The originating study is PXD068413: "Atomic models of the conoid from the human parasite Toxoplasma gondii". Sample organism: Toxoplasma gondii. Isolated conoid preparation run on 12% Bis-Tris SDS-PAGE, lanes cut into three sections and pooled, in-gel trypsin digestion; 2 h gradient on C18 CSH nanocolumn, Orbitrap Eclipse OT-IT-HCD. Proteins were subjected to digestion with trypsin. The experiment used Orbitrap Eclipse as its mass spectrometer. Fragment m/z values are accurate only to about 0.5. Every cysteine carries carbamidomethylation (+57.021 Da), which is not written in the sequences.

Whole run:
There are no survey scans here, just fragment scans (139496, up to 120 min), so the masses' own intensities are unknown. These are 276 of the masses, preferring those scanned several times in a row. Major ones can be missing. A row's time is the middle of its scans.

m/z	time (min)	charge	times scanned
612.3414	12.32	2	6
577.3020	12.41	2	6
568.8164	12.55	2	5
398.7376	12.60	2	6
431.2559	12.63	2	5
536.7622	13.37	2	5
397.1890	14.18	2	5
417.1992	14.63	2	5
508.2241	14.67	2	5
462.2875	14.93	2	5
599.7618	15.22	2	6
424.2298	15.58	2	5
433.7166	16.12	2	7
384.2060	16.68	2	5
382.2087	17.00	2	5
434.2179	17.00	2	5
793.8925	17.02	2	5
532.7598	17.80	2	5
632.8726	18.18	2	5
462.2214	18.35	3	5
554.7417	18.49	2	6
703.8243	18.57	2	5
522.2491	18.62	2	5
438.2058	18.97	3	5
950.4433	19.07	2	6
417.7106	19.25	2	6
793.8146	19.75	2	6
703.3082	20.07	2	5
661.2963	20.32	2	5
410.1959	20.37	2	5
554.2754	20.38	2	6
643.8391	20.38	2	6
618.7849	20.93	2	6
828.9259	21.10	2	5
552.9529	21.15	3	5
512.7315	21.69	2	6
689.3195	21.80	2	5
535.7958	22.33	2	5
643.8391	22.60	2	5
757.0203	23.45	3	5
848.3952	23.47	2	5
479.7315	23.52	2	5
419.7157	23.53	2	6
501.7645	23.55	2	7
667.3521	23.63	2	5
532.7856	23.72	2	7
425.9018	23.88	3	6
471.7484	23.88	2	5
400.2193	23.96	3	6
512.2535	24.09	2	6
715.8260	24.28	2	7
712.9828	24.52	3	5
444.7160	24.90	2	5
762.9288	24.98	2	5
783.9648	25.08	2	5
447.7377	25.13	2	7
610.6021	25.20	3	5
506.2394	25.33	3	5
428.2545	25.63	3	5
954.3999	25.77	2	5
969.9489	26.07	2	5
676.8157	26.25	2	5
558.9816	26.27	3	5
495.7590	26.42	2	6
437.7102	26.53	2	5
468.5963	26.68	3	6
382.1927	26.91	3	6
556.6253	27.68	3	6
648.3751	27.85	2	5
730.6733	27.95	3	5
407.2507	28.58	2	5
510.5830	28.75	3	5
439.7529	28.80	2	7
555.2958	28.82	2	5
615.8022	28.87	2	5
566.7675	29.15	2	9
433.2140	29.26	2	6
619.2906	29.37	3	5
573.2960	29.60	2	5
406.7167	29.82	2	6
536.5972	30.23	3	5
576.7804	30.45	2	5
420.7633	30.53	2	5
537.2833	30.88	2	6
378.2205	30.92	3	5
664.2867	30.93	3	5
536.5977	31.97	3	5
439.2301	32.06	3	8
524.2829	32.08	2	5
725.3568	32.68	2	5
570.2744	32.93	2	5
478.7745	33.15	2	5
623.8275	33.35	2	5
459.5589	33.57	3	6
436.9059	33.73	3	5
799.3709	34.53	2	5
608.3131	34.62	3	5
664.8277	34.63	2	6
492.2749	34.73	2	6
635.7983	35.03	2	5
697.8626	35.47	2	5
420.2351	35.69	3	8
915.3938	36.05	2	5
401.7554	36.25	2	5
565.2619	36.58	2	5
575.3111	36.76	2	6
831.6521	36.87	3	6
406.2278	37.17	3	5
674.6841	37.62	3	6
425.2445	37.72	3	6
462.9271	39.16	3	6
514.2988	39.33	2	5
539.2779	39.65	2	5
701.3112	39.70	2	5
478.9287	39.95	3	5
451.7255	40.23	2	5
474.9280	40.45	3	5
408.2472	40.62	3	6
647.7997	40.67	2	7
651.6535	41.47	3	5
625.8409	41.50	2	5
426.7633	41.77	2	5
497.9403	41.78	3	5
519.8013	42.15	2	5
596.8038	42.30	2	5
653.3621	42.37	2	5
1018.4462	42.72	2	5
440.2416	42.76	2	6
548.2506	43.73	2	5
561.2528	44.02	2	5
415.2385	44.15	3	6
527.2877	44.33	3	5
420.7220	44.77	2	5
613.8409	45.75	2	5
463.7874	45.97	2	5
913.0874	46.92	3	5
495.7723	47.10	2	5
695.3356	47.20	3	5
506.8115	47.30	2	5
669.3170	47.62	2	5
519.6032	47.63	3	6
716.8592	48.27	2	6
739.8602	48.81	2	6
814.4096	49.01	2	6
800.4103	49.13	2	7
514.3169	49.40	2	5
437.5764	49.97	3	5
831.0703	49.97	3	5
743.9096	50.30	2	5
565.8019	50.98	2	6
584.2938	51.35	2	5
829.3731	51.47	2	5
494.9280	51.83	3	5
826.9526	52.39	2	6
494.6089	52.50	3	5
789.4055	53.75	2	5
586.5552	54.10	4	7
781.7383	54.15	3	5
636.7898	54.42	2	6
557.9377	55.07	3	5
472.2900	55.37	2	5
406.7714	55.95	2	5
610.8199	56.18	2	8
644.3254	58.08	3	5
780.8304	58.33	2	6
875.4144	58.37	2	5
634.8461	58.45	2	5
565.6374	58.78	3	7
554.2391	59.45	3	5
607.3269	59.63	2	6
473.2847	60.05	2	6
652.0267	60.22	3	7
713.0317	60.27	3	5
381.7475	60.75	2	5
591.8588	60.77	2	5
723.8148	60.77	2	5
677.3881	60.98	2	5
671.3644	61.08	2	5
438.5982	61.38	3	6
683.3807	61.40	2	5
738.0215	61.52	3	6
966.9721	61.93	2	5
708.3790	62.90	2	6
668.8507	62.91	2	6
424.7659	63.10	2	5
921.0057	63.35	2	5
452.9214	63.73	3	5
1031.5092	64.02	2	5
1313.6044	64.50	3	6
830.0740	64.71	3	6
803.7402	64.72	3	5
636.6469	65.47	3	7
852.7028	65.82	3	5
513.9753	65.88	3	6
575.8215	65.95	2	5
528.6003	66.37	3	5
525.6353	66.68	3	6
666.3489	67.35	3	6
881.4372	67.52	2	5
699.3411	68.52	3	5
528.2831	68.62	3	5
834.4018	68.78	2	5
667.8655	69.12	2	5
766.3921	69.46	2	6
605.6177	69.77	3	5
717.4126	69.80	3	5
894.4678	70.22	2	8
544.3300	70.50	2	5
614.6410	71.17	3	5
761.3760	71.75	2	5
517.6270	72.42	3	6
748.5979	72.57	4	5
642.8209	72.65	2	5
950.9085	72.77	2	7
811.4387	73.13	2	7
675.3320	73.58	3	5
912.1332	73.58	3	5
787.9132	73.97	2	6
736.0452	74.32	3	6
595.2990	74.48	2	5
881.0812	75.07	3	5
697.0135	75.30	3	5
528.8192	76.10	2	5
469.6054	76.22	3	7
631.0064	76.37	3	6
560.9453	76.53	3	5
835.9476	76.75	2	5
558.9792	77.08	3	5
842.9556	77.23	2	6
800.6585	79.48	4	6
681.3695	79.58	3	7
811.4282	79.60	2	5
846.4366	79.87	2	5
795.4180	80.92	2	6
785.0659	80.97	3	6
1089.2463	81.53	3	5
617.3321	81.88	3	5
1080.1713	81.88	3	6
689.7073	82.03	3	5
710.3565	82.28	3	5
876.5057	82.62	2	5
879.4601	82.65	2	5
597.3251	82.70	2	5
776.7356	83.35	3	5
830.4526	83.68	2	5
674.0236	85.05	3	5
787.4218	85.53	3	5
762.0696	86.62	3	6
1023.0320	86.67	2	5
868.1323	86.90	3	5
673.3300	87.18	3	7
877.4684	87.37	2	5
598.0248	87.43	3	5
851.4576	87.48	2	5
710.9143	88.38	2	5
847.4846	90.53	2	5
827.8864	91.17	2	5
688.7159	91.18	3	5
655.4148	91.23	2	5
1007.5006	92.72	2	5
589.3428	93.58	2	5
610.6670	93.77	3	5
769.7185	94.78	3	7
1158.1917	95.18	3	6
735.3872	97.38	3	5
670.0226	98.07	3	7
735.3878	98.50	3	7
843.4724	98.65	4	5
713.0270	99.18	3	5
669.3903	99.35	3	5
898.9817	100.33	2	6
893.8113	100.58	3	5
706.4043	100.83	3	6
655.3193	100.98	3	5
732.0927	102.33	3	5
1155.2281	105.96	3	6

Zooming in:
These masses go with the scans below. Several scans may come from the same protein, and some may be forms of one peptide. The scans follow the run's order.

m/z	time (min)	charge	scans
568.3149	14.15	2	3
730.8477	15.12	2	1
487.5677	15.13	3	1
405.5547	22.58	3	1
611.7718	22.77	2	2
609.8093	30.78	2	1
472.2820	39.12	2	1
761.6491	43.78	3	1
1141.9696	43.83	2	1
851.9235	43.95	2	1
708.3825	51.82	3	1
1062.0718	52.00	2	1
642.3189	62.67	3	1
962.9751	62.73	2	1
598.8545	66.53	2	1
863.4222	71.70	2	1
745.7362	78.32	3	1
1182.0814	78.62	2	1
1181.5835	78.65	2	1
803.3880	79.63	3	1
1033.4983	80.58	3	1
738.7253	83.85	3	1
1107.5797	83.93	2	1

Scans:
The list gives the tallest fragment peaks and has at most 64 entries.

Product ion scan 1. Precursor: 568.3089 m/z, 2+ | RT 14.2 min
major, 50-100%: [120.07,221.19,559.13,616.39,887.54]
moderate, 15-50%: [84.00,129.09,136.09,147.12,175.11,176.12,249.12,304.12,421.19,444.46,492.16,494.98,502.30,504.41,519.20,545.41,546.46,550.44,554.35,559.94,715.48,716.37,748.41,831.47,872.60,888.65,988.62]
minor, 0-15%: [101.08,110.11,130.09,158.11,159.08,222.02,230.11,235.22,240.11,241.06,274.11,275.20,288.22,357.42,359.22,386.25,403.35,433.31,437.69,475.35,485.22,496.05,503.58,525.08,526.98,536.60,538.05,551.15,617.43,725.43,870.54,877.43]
Fragment assignments: y1-18 at 129.09 | y1 at 147.12 | a2 at 221.19 | b2 at 249.12 | y2 at 275.20 | b3-18 at 288.22 | y3-17 at 386.25 | y3 at 403.35 | b4 at 421.19 | y9^2 at 444.46 | y10^2 at 494.98 | b5-18 at 502.30 | y5 at 545.41 | p-18^2 at 559.13 | y6 at 616.39 | y6 isotope at 617.43 | y7 at 715.48 | y9-17 at 870.54 | y9 at 887.54 | y9 isotope at 888.65 | y10 at 988.62
Leading candidate: FTGDVAAAQKK
How sure: almost certain, 99%
Other possibilities: none

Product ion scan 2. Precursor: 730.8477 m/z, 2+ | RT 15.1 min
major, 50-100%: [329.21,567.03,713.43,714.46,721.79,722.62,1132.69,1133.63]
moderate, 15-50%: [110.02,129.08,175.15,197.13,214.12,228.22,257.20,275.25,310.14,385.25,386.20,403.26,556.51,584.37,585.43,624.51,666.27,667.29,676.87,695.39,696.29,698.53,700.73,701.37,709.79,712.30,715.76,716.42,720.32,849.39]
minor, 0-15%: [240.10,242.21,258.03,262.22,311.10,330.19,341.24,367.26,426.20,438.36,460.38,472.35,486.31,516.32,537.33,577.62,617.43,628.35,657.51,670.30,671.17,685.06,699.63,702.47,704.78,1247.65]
Fragment assignments: immonium H at 110.02 | y1 at 175.15 | b2-17 at 197.13 | b2 at 214.12 | y2 at 262.22 | b3 at 329.21 | b4 at 426.20 | y4 at 486.31 | y10^2 at 567.03 | a6 at 584.37 | y11^2 at 624.51 | y6 at 720.32 | p-18^2 at 721.79 | y7 at 849.39 | y10 at 1132.69 | y10 isotope at 1133.63 | y11 at 1247.65
Leading candidate: GRDPSVESFHSSR
How sure: almost certain, 99%
Other possibilities: none

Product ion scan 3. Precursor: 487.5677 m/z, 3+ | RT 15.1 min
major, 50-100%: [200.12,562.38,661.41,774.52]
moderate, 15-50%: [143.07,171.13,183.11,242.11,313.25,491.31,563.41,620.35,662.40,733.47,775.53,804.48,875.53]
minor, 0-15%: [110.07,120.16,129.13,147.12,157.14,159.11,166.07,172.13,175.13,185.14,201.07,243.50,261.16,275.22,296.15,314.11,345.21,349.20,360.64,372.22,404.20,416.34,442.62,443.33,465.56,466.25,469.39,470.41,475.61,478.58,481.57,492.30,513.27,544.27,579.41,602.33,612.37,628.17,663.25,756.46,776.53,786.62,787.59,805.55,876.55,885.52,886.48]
Fragment assignments: immonium H at 110.07 | immonium F at 120.16 | y1-18 at 157.14 | y3 at 349.20 | y6^2 at 360.64 | p-18^3 at 481.57 | b5 at 513.27 | b6 at 612.37
Leading candidate: GRDPSVESFHSSR
How sure: highly likely, 90%
Other possibilities: none

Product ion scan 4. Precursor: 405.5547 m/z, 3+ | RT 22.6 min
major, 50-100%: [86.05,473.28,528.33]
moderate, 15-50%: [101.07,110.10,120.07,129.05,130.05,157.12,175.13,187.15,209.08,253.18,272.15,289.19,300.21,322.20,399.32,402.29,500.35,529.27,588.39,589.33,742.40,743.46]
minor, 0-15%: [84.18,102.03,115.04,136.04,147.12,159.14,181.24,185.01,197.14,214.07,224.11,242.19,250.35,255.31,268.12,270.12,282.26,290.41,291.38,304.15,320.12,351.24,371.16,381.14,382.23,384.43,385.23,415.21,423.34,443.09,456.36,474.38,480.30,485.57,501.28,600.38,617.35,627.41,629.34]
Fragment assignments: immonium L/I at 86.05 | y1-18 at 157.12 | y1 at 175.13 | a2 at 242.19 | b2-17 at 253.18 | y2-17 at 272.15 | y2 at 289.19 | b3 at 399.32 | y3 at 402.29 | y4 at 473.28 | y4 isotope at 474.38 | a4 at 500.35 | b4 at 528.33 | y5 at 588.39 | y5 isotope at 589.33 | b5 at 627.41 | b6 at 742.40
Leading candidate: LREEVDALNR
How sure: almost certain, 99%
Other possibilities: none

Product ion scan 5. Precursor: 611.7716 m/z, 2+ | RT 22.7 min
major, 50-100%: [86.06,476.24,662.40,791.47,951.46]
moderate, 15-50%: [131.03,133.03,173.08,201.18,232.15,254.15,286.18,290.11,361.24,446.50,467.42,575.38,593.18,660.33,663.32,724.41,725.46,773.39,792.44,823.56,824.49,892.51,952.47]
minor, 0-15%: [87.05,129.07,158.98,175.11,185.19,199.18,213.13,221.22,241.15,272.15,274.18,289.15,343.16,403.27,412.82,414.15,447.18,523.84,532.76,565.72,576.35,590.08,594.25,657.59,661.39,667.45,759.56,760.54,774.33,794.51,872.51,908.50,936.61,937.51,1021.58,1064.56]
Fragment assignments: immonium L/I at 86.06 | y1 at 175.11 | y2 at 232.15 | b3-18 at 254.15 | b3 at 272.15 | y3 at 361.24 | b4-18 at 414.15 | y4 at 476.24 | y9^2 at 532.76 | y5 at 575.38 | y6 at 662.40 | y6 isotope at 663.32 | y7-18 at 773.39 | y7 at 791.47 | y7 isotope at 792.44 | y8 at 951.46 | y8 isotope at 952.47 | y9 at 1064.56
Leading candidate: ASLCESVDEGR
How sure: almost certain, 99%
Other possibilities: none

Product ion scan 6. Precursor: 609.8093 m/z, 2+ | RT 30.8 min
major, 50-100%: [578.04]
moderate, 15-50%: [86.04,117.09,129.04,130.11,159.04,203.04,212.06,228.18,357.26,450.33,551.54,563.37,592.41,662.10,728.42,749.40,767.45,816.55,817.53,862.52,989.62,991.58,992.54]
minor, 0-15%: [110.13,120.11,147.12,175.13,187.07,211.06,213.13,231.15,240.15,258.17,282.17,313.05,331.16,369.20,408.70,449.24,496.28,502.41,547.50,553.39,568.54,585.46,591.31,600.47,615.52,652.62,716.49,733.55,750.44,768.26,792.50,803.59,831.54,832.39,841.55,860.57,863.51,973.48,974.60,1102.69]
Fragment assignments: immonium L/I at 86.04 | y1 at 147.12 | immonium W at 159.04 | b2 at 228.18 | y5^2 at 282.17 | b3 at 357.26 | y4 at 449.24 | y8^2 at 496.28 | y5 at 563.37 | y6 at 749.40 | y6 isotope at 750.44 | y7 at 862.52 | y7 isotope at 863.51 | y8 at 991.58 | y8 isotope at 992.54
Leading candidate: VQELWNNSTK
How sure: almost certain, 99%
Other possibilities: none

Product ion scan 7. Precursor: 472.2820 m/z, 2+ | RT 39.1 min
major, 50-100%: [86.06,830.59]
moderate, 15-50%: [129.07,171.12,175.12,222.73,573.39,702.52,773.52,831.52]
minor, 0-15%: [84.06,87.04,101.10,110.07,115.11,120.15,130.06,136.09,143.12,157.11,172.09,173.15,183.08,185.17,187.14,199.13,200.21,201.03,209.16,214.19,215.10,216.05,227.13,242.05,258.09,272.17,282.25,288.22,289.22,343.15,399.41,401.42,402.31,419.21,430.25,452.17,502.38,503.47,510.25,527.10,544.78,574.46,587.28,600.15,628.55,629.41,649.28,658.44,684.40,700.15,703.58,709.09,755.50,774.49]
Fragment assignments: a2 at 143.12 | y1-18 at 157.11 | b2 at 171.12 | y1 at 175.12 | a3 at 214.19 | y2 at 288.22 | y3 at 401.42 | y4 at 502.38 | y4 isotope at 503.47 | y5 at 573.39 | y5 isotope at 574.46 | y6-18 at 684.40 | y6 at 702.52 | y7-18 at 755.50 | y7 at 773.52 | y7 isotope at 774.49 | y8 at 830.59 | y8 isotope at 831.52
Leading candidate: IGAEATLLR
How sure: almost certain, 99%
Other possibilities: none

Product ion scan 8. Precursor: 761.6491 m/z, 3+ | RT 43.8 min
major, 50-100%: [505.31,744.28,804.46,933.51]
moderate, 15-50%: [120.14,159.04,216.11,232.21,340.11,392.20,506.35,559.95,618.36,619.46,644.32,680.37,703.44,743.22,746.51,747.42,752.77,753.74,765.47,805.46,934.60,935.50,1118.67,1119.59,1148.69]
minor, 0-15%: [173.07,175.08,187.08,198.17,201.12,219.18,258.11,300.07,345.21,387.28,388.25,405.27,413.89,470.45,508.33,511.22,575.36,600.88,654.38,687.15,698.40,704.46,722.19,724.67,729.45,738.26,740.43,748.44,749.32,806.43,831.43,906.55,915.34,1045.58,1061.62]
Fragment assignments: y1 at 175.08 | b3-18 at 198.17 | b3 at 216.11 | y2 at 232.21 | b4 at 345.21 | y3 at 392.20 | y4 at 505.31 | y5 at 618.36 | y5 isotope at 619.46 | b7 at 703.44 | y6-18 at 729.45 | b14^2 at 740.43 | y6 at 747.42 | y6 isotope at 748.44 | y7 at 804.46 | y7 isotope at 805.46 | y8 at 933.51 | y8 isotope at 934.60 | y9 at 1061.62 | y10 at 1148.69
Leading candidate: GSAEDNEDSTESQEGEILCGR
How sure: almost certain, 99%
Other possibilities: none

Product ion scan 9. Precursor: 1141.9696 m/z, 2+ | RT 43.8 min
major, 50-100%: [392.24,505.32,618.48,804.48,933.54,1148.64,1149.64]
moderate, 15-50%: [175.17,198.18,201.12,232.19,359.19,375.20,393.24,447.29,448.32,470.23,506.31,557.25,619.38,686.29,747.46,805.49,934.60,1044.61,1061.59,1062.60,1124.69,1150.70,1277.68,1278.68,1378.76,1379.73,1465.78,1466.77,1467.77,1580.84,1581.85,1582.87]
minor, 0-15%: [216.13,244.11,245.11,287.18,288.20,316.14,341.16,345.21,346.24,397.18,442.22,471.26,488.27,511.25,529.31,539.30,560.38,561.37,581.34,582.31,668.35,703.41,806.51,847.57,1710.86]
The same neutral mass as scan 8, at another charge and at about the same time. Shared peaks include that scan's y3, y4, y5, y6, y7, y8, y9 and y10.
Fragment assignments: y1 at 175.17 | b3-18 at 198.18 | b3 at 216.13 | y2 at 232.19 | b4 at 345.21 | y3-17 at 375.20 | y3 at 392.24 | y3 isotope at 393.24 | b5-18 at 442.22 | y4-17 at 488.27 | y4 at 505.32 | y4 isotope at 506.31 | b6-17 at 557.25 | y5 at 618.48 | y5 isotope at 619.38 | b7-17 at 686.29 | b7 at 703.41 | y6 at 747.46 | y7 at 804.48 | y7 isotope at 805.49 | y8 at 933.54 | y8 isotope at 934.60 | y9-17 at 1044.61 | y9 at 1061.59 | y9 isotope at 1062.60 | y10 at 1148.64 | y10 isotope at 1149.64 | y11 at 1277.68 | y11 isotope at 1278.68 | y12 at 1378.76 | y12 isotope at 1379.73 | y13 at 1465.78 | y13 isotope at 1466.77 | y14 at 1580.84 | y14 isotope at 1581.85
Leading candidate: GSAEDNEDSTESQEGEILCGR
How sure: almost certain, 99%
Other possibilities: none

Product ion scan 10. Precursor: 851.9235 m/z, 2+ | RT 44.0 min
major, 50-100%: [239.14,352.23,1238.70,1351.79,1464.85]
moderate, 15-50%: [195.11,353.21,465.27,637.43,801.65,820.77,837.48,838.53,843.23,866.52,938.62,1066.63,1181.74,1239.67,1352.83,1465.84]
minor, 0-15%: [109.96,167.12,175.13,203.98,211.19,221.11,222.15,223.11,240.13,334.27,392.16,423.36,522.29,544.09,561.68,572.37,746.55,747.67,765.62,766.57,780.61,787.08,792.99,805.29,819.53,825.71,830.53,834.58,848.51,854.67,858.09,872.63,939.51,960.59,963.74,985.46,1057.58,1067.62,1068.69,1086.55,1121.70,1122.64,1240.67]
Fragment assignments: y1 at 175.13 | a2 at 211.19 | b2-18 at 221.11 | b2-17 at 222.15 | b2 at 239.14 | b3-18 at 334.27 | b3 at 352.23 | b3 isotope at 353.21 | y3 at 423.36 | b4 at 465.27 | b5 at 522.29 | b6 at 637.43 | b7 at 765.62 | y14^2 at 801.65 | y7-18 at 819.53 | y7 at 837.48 | y7 isotope at 838.53 | p-18^2 at 843.23 | b8-18 at 848.51 | b8 at 866.52 | y8 at 938.62 | y8 isotope at 939.51 | y9 at 1066.63 | y9 isotope at 1067.62 | y10 at 1181.74 | y11 at 1238.70 | y11 isotope at 1239.67 | y12 at 1351.79 | y12 isotope at 1352.83 | y13 at 1464.85 | y13 isotope at 1465.84
Leading candidate: THLLGDQTPSTEFTR
How sure: almost certain, 99%
Other possibilities: none

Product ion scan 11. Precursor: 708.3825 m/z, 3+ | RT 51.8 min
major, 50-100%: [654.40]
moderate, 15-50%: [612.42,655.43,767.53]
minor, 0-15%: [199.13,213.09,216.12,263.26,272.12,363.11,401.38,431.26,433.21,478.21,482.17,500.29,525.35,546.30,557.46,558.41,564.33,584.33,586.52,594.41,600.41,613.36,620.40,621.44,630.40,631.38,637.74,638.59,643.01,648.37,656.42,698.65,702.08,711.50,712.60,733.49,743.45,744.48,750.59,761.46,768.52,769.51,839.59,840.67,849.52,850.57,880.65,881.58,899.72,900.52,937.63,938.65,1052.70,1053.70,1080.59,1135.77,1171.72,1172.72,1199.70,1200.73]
Fragment assignments: b3 at 216.12 | y5^2 at 263.26 | y5 at 525.35 | b13^2 at 586.52 | y6 at 612.42 | y6 isotope at 613.36 | b14^2 at 643.01 | y7 at 711.50 | y7 isotope at 712.60 | b8-17 at 761.46 | y8 at 839.59 | y8 isotope at 840.67 | b9 at 849.52 | b9 isotope at 850.57 | b20-18^2 at 937.63 | y11 at 1080.59 | b13 at 1171.72 | b13 isotope at 1172.72
Leading candidate: GGTQPHTVAPPAGLQVSPPVGR
How sure: highly likely, 90%
Other possibilities: none

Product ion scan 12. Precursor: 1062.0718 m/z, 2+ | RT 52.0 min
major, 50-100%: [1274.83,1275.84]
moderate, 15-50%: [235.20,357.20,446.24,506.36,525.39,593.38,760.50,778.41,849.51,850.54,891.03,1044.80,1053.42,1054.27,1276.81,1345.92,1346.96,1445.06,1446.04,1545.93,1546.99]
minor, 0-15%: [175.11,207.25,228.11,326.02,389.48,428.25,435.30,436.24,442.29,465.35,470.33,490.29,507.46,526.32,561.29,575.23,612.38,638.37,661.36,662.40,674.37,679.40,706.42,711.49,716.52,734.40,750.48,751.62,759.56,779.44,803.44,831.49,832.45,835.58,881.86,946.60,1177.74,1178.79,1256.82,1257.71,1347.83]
Same neutral mass as scan 11, at another charge and at about the same time. Shared peaks include scan 11's b9, y5, y6 and y7.
Fragment assignments: y1 at 175.11 | y4 at 428.25 | y5 at 525.39 | y5 isotope at 526.32 | b6-17 at 561.29 | y6 at 612.38 | b7-18 at 661.36 | b7 at 679.40 | y7 at 711.49 | a8 at 750.48 | b8-18 at 760.50 | b8 at 778.41 | b8 isotope at 779.44 | b9-18 at 831.49 | b9 at 849.51 | b9 isotope at 850.54 | b10 at 946.60 | p-18^2 at 1053.42 | y12 at 1177.74 | y12 isotope at 1178.79 | y13 at 1274.83 | y13 isotope at 1275.84 | y14 at 1345.92 | y14 isotope at 1346.96 | y15 at 1445.06 | y15 isotope at 1446.04 | y16 at 1545.93
Leading candidate: GGTQPHTVAPPAGLQVSPPVGR
How sure: highly likely, 90%
Other possibilities: none

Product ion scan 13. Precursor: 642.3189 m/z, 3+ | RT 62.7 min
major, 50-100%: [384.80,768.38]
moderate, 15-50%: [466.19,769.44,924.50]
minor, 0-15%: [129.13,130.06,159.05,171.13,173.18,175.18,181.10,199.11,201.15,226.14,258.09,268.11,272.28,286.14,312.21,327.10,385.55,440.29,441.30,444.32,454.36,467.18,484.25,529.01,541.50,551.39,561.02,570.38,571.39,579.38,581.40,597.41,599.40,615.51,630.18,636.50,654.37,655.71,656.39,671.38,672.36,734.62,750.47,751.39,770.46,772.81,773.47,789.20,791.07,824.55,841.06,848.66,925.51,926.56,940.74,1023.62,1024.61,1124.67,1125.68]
Fragment assignments: immonium W at 159.05 | y1 at 175.18 | b2-18 at 199.11 | b3-18 at 286.14 | y2 at 312.21 | y6^2 at 384.80 | y3 at 441.30 | b5-18 at 484.25 | b11^2 at 579.38 | b6-18 at 597.41 | y5-17 at 654.37 | y11^2 at 655.71 | y5 at 671.38 | y6-18 at 750.47 | y6-17 at 751.39 | y6 at 768.38 | y6 isotope at 769.44 | a7 at 773.47 | y8 at 924.50 | y8 isotope at 925.51 | y9 at 1023.62 | y9 isotope at 1024.61 | y10 at 1124.67 | y10 isotope at 1125.68
Leading candidate: ESSPTIWTVGVPTEEHR
How sure: almost certain, 99%
Other possibilities: none

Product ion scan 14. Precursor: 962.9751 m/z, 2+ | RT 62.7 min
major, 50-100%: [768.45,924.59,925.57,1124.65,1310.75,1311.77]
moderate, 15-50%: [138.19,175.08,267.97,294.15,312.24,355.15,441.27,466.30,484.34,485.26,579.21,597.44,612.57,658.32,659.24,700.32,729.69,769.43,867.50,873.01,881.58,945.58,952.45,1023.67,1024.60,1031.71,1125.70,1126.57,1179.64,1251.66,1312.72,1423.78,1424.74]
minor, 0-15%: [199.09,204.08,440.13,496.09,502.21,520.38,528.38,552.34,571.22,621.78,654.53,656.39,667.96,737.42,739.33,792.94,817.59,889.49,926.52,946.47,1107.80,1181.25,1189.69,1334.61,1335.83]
The same neutral mass as scan 13, at another charge and at about the same time. Recurring here: scan 13's y1, y2, y3, y6, y8, y9 and y10.
Fragment assignments: y1 at 175.08 | b2-18 at 199.09 | y2-18 at 294.15 | y2 at 312.24 | y3 at 441.27 | b5-18 at 484.34 | b5 at 502.21 | y4-18 at 552.34 | b6-18 at 597.44 | y6 at 768.45 | y6 isotope at 769.43 | y7 at 867.50 | y8 at 924.59 | y8 isotope at 925.57 | y9 at 1023.67 | y9 isotope at 1024.60 | y10 at 1124.65 | y10 isotope at 1125.70 | y11 at 1310.75 | y11 isotope at 1311.77 | y12 at 1423.78
Leading candidate: ESSPTIWTVGVPTEEHR
How sure: almost certain, 99%
Other possibilities: none

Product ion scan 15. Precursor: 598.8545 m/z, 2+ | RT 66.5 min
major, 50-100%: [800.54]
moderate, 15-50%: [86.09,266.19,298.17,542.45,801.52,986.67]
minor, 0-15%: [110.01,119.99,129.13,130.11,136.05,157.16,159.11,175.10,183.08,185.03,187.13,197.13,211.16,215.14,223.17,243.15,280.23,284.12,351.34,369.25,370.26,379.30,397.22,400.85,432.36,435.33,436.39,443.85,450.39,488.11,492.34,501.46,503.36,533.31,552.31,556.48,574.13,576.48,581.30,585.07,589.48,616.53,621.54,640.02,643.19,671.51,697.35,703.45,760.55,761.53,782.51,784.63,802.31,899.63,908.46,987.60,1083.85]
Fragment assignments: y1-18 at 157.16 | y1 at 175.10 | b2 at 211.16 | b3-18 at 280.23 | b3 at 298.17 | a4 at 369.25 | b4-18 at 379.30 | b4 at 397.22 | y8^2 at 400.85 | y4 at 432.36 | y9^2 at 450.39 | y5 at 503.36 | y11^2 at 542.45 | b6 at 581.30 | y6 at 616.53 | y7 at 703.45 | y8-18 at 782.51 | y8 at 800.54 | y8 isotope at 801.52 | y9 at 899.63 | y10 at 986.67 | y10 isotope at 987.60
Leading candidate: LPSVPSLASGIR
How sure: almost certain, 99%
Other possibilities: none

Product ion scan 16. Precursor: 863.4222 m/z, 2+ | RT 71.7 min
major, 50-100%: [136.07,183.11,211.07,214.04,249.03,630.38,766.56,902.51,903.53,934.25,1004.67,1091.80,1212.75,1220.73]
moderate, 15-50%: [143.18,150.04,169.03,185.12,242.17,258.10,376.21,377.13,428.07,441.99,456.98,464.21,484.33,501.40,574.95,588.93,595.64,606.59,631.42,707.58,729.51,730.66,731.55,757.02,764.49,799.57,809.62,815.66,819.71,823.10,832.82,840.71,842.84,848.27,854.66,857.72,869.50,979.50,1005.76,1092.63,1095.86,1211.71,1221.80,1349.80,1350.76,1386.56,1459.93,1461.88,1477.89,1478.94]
Fragment assignments: y2-18 at 242.17 | b2 at 249.03 | b3 at 377.13 | y4 at 501.40 | y5 at 630.38 | y6 at 729.51 | p-18^2 at 854.66 | y7 at 857.72 | b7 at 869.50 | y8 at 1004.67 | y8 isotope at 1005.76 | y9 at 1091.80 | y9 isotope at 1092.63 | y10 at 1220.73 | y10 isotope at 1221.80 | y11 at 1349.80 | y11 isotope at 1350.76 | y12 at 1477.89 | y12 isotope at 1478.94
Leading candidate: TM(+15.99)QEESFQVEQLLK
How sure: almost certain, 99%
Other possibilities: none

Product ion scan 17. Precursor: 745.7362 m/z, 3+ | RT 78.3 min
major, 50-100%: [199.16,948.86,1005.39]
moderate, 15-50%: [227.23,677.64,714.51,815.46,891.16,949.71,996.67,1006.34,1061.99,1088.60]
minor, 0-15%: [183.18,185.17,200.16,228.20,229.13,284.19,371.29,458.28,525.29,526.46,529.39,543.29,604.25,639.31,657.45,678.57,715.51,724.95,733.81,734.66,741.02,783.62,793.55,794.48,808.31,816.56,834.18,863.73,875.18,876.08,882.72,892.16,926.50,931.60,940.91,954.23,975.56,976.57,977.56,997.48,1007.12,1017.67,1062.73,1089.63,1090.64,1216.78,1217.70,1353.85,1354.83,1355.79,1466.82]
Fragment assignments: a2 at 199.16 | b2 at 227.23 | y3 at 371.29 | y4 at 458.28 | y5 at 529.39 | y6-18 at 639.31 | y6 at 657.45 | y12^2 at 677.64 | y7 at 714.51 | y7 isotope at 715.51 | y13-18^2 at 724.95 | y13^2 at 733.81 | y14^2 at 783.62 | y8 at 815.46 | y8 isotope at 816.56 | y15^2 at 834.18 | y16^2 at 891.16 | y17^2 at 948.86 | y9 at 975.56 | y18^2 at 1005.39 | y19^2 at 1061.99 | y10 at 1088.60 | y10 isotope at 1089.63 | y11 at 1216.78 | y11 isotope at 1217.70 | y12 at 1353.85 | y12 isotope at 1354.83 | y13 at 1466.82
Leading candidate: LLLDNTVLHQLCTGQASPVR
How sure: almost certain, 99%
Other possibilities: none

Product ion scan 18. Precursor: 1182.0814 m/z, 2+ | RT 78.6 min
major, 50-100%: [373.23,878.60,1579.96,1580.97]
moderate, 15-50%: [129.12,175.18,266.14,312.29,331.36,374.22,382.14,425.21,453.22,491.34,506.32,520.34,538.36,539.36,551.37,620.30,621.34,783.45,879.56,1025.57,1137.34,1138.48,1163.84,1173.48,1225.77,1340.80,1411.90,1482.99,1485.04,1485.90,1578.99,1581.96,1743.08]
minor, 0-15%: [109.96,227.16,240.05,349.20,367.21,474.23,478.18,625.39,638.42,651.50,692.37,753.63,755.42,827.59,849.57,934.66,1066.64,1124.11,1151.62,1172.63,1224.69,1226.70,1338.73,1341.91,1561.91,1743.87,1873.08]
Fragment assignments: immonium H at 109.96 | b2 at 129.12 | b3 at 266.14 | b4-18 at 349.20 | b4 at 367.21 | y3 at 373.23 | y3 isotope at 374.22 | y4 at 520.34 | b6 at 551.37 | b7-18 at 620.30 | b7 at 638.42 | y13^2 at 755.42 | y8 at 878.60 | y9 at 1025.57 | y21-18^2 or b11 at 1137.34 | p-18^2 at 1172.63 | b12 at 1224.69 | y11 at 1225.77 | y11 isotope at 1226.70
Leading candidate: AGHTLASTNFHSLFPGGFFPEK picked at isotope +1
How sure: about even, 55%
Other possibilities: AGHTLASTN(+0.98)FHSLFPGGFFPEK (about even, 40%)
The 1 Da shift has two readings: isotope or deamidation.

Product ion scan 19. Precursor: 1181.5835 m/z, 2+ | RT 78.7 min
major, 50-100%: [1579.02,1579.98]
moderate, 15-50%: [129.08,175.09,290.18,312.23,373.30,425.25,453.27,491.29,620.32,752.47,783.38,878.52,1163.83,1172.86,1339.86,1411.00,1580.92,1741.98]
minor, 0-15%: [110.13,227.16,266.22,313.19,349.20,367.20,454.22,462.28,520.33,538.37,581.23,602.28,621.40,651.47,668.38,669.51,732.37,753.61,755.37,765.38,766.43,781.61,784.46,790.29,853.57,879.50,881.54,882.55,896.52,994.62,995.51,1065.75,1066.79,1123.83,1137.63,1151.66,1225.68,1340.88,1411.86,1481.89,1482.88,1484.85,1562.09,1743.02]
Fragment assignments: immonium H at 110.13 | b2 at 129.08 | b3 at 266.22 | b4-18 at 349.20 | b4 at 367.20 | y3 at 373.30 | b5-18 at 462.28 | y4 at 520.33 | b7-18 at 620.32 | b7-18 isotope at 621.40 | b13^2 at 669.51 | y13^2 at 755.37 | y7 at 781.61 | b9 at 853.57 | y8 at 878.52 | y8 isotope at 879.50 | b11 at 1137.63 | p-18^2 at 1172.86 | y11 at 1225.68 | b14 at 1484.85
Leading candidate: AGHTLASTNFHSLFPGGFFPEK
How sure: highly likely, 90%
Other possibilities: DSKCEYPAACNALETLLIHR picked at isotope +1 (less likely, 5%)
The evidence is split between these peptides.

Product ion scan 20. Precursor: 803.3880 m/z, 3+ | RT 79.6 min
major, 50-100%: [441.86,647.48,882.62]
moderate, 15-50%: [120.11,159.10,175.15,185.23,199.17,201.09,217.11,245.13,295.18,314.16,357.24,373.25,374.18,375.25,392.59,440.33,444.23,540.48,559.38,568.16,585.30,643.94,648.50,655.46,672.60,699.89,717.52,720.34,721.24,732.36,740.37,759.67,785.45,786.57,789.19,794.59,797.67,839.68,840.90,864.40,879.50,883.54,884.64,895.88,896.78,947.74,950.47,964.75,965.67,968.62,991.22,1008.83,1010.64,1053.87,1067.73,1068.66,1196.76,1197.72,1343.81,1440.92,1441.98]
Fragment assignments: immonium F at 120.11 | b2 at 295.18 | y3 at 357.24 | y8^2 at 441.86 | y4 at 444.23 | b5 at 568.16 | y6-17 at 655.46 | y6 or y13^2 at 672.60 | b13^2 at 699.89 | y14^2 at 721.24 | y7 at 785.45 | p-18^3 at 797.67 | b8-18 at 879.50 | y8 at 882.62 | y8 isotope at 883.54 | b9-18 at 950.47 | b9 at 968.62 | y10 at 1010.64 | y11 at 1067.73 | y11 isotope at 1068.66 | y12 at 1196.76 | y13 at 1343.81 | y14 at 1440.92 | y14 isotope at 1441.98
Leading candidate: M(+15.99)FSADNQSAPFEGGAPLEVSPLK
How sure: almost certain, 99%
Other possibilities: none

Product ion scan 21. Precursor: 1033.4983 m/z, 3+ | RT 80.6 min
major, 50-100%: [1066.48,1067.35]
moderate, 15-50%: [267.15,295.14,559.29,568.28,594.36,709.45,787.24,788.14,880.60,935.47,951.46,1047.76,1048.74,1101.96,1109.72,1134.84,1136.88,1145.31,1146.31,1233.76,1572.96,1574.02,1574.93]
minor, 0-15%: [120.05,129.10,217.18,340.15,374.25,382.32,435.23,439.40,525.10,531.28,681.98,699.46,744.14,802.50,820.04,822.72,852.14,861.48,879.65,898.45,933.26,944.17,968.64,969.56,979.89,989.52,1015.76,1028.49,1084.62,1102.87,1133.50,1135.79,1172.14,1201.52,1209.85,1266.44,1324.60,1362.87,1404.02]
Relative to scan 20, the neutral mass is about 690.33 Da heavier. Recurring here: scan 20's b2 and b5. Moved by the same mass, divided by the ion's charge: that scan's y3 to 1047.76 (y9 here), y4 to 1134.84 (y10 here), y8 to 1572.96 (y14 here), y8^2 to 787.24 (y14^2 here), y14^2 to 1066.48 (y20^2 here).
Fragment assignments: y1-18 at 129.10 | a2 at 267.15 | b2 at 295.14 | b3 at 382.32 | b4-18 at 435.23 | b5 at 568.28 | y5 at 594.36 | y12^2 at 681.98 | y6 at 709.45 | y14^2 at 787.24 | y15^2 at 822.72 | y17^2 at 879.65 | y18^2 at 944.17 | b9-17 at 951.46 | y9 at 1047.76 | y20^2 at 1066.48 | y21^2 at 1101.96 | y10 at 1134.84 | y10 isotope at 1135.79 | y22^2 at 1145.31 | y11 at 1233.76 | y24^2 at 1266.44 | b12-17 at 1324.60 | y12 at 1362.87 | y14 at 1572.96 | y14 isotope at 1574.02
Leading candidate: M(+15.99)FSADNQSAPFEGGAPLEVSPLKDSNFVK
How sure: almost certain, 99%
Other possibilities: none

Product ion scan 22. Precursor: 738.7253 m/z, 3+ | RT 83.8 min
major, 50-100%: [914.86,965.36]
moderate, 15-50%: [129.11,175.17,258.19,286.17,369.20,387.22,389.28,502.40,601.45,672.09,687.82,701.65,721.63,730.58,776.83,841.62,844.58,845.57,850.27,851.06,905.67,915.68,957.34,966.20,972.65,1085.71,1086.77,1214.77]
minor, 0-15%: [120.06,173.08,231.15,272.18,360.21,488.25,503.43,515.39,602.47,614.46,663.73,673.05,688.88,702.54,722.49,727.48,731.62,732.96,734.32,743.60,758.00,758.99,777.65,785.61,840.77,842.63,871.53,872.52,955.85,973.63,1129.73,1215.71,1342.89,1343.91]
Fragment assignments: b2 at 173.08 | y1 at 175.17 | a3 at 258.19 | b3 at 286.17 | b4-18 at 369.20 | b4 at 387.22 | y3 at 389.28 | y4 at 502.40 | y4 isotope at 503.43 | y5 at 601.45 | y5 isotope at 602.47 | y11^2 at 672.09 | y12^2 at 721.63 | y6 at 730.58 | y6 isotope at 731.62 | p-18^3 at 732.96 | y13^2 at 785.61 | y7 at 844.58 | y7 isotope at 845.57 | y14^2 at 850.27 | b8 at 872.52 | y15^2 at 914.86 | y16^2 at 965.36 | y8 at 972.65 | y8 isotope at 973.63 | y9 at 1085.71 | b10 at 1129.73 | y10 at 1214.77 | y10 isotope at 1215.71 | y11 at 1342.89 | y11 isotope at 1343.91
Leading candidate: DGLTEEQVKELQNEVITLR
How sure: almost certain, 99%
Other possibilities: none

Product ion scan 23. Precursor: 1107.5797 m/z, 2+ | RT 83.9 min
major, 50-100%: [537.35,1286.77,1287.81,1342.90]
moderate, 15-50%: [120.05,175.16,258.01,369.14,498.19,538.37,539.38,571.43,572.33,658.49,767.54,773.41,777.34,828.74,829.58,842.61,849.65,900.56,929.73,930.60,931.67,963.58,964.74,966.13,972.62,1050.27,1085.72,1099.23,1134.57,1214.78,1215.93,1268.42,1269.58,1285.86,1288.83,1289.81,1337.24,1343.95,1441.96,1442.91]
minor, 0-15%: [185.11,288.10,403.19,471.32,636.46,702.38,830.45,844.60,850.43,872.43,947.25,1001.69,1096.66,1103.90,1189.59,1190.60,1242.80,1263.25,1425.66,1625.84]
Same neutral mass as scan 22, in a different charge state and at about the same time. Shared peaks include scan 22's b8, y1, y7, y8, y9, y10 and y11.
Fragment assignments: y1 at 175.16 | b7 at 773.41 | y7 at 844.60 | b8 at 872.43 | y8 at 972.62 | y18^2 at 1050.27 | y9 at 1085.72 | y10 at 1214.78 | y10 isotope at 1215.93 | b11 at 1242.80 | y11 at 1342.90 | y11 isotope at 1343.95 | y12 at 1441.96 | y12 isotope at 1442.91
Leading candidate: DGLTEEQVKELQNEVITLR
How sure: almost certain, 99%
Other possibilities: none

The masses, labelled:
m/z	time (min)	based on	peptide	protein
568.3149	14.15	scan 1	FTGDVAAAQKK	Uncharacterized protein (A0A125YMU5)
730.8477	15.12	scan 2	GRDPSVESFHSSR	Uncharacterized protein (A0A125YMU5)
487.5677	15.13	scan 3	GRDPSVESFHSSR	Uncharacterized protein (A0A125YMU5)
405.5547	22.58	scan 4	LREEVDALNR	Uncharacterized protein (A0A125YMU5)
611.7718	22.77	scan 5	ASLCESVDEGR	Uncharacterized protein (A0A125YMU5)
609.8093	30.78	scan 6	VQELWNNSTK	Uncharacterized protein (A0A125YMU5)
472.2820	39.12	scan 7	IGAEATLLR	Uncharacterized protein (A0A125YMU5)
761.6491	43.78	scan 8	GSAEDNEDSTESQEGEILCGR	Uncharacterized protein (A0A125YMU5)
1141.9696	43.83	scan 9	GSAEDNEDSTESQEGEILCGR	Uncharacterized protein (A0A125YMU5)
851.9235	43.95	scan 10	THLLGDQTPSTEFTR	Uncharacterized protein (A0A125YMU5)
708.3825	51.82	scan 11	GGTQPHTVAPPAGLQVSPPVGR	Uncharacterized protein (A0A125YMU5)
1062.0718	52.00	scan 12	GGTQPHTVAPPAGLQVSPPVGR	Uncharacterized protein (A0A125YMU5)
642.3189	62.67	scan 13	ESSPTIWTVGVPTEEHR	Uncharacterized protein (A0A125YMU5)
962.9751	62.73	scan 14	ESSPTIWTVGVPTEEHR	Uncharacterized protein (A0A125YMU5)
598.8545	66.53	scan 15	LPSVPSLASGIR	Uncharacterized protein (A0A125YMU5)
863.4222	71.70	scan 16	TM(+15.99)QEESFQVEQLLK	Uncharacterized protein (A0A125YMU5)
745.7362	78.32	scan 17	LLLDNTVLHQLCTGQASPVR	Uncharacterized protein (A0A125YMU5)
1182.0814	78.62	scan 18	AGHTLASTNFHSLFPGGFFPEK picked at isotope +1 (uncertain)	Uncharacterized protein (A0A125YMU5)
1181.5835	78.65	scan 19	AGHTLASTNFHSLFPGGFFPEK	Uncharacterized protein (A0A125YMU5)
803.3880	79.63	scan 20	M(+15.99)FSADNQSAPFEGGAPLEVSPLK	Uncharacterized protein (A0A125YMU5)
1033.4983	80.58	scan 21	M(+15.99)FSADNQSAPFEGGAPLEVSPLKDSNFVK	Uncharacterized protein (A0A125YMU5)
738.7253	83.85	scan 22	DGLTEEQVKELQNEVITLR	Uncharacterized protein (A0A125YMU5)
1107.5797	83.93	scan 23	DGLTEEQVKELQNEVITLR	Uncharacterized protein (A0A125YMU5)

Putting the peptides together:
- Scans 1, 2, 3, 4, 5, 6, 7, 8, 9, 10, 11, 12, 13, 14, 15, 16, 17, 18, 19, 20, 21, 22 and 23: 17 peptides of Uncharacterized protein (TGME49_292950, A0A125YMU5). These scans cover residues 445-458, 482-491, 550-564, 583-595, 645-665, 703-757, 789-807, 813-823, 837-847, 870-901, 1011-1054 and 1089-1098 of its 1979 residues.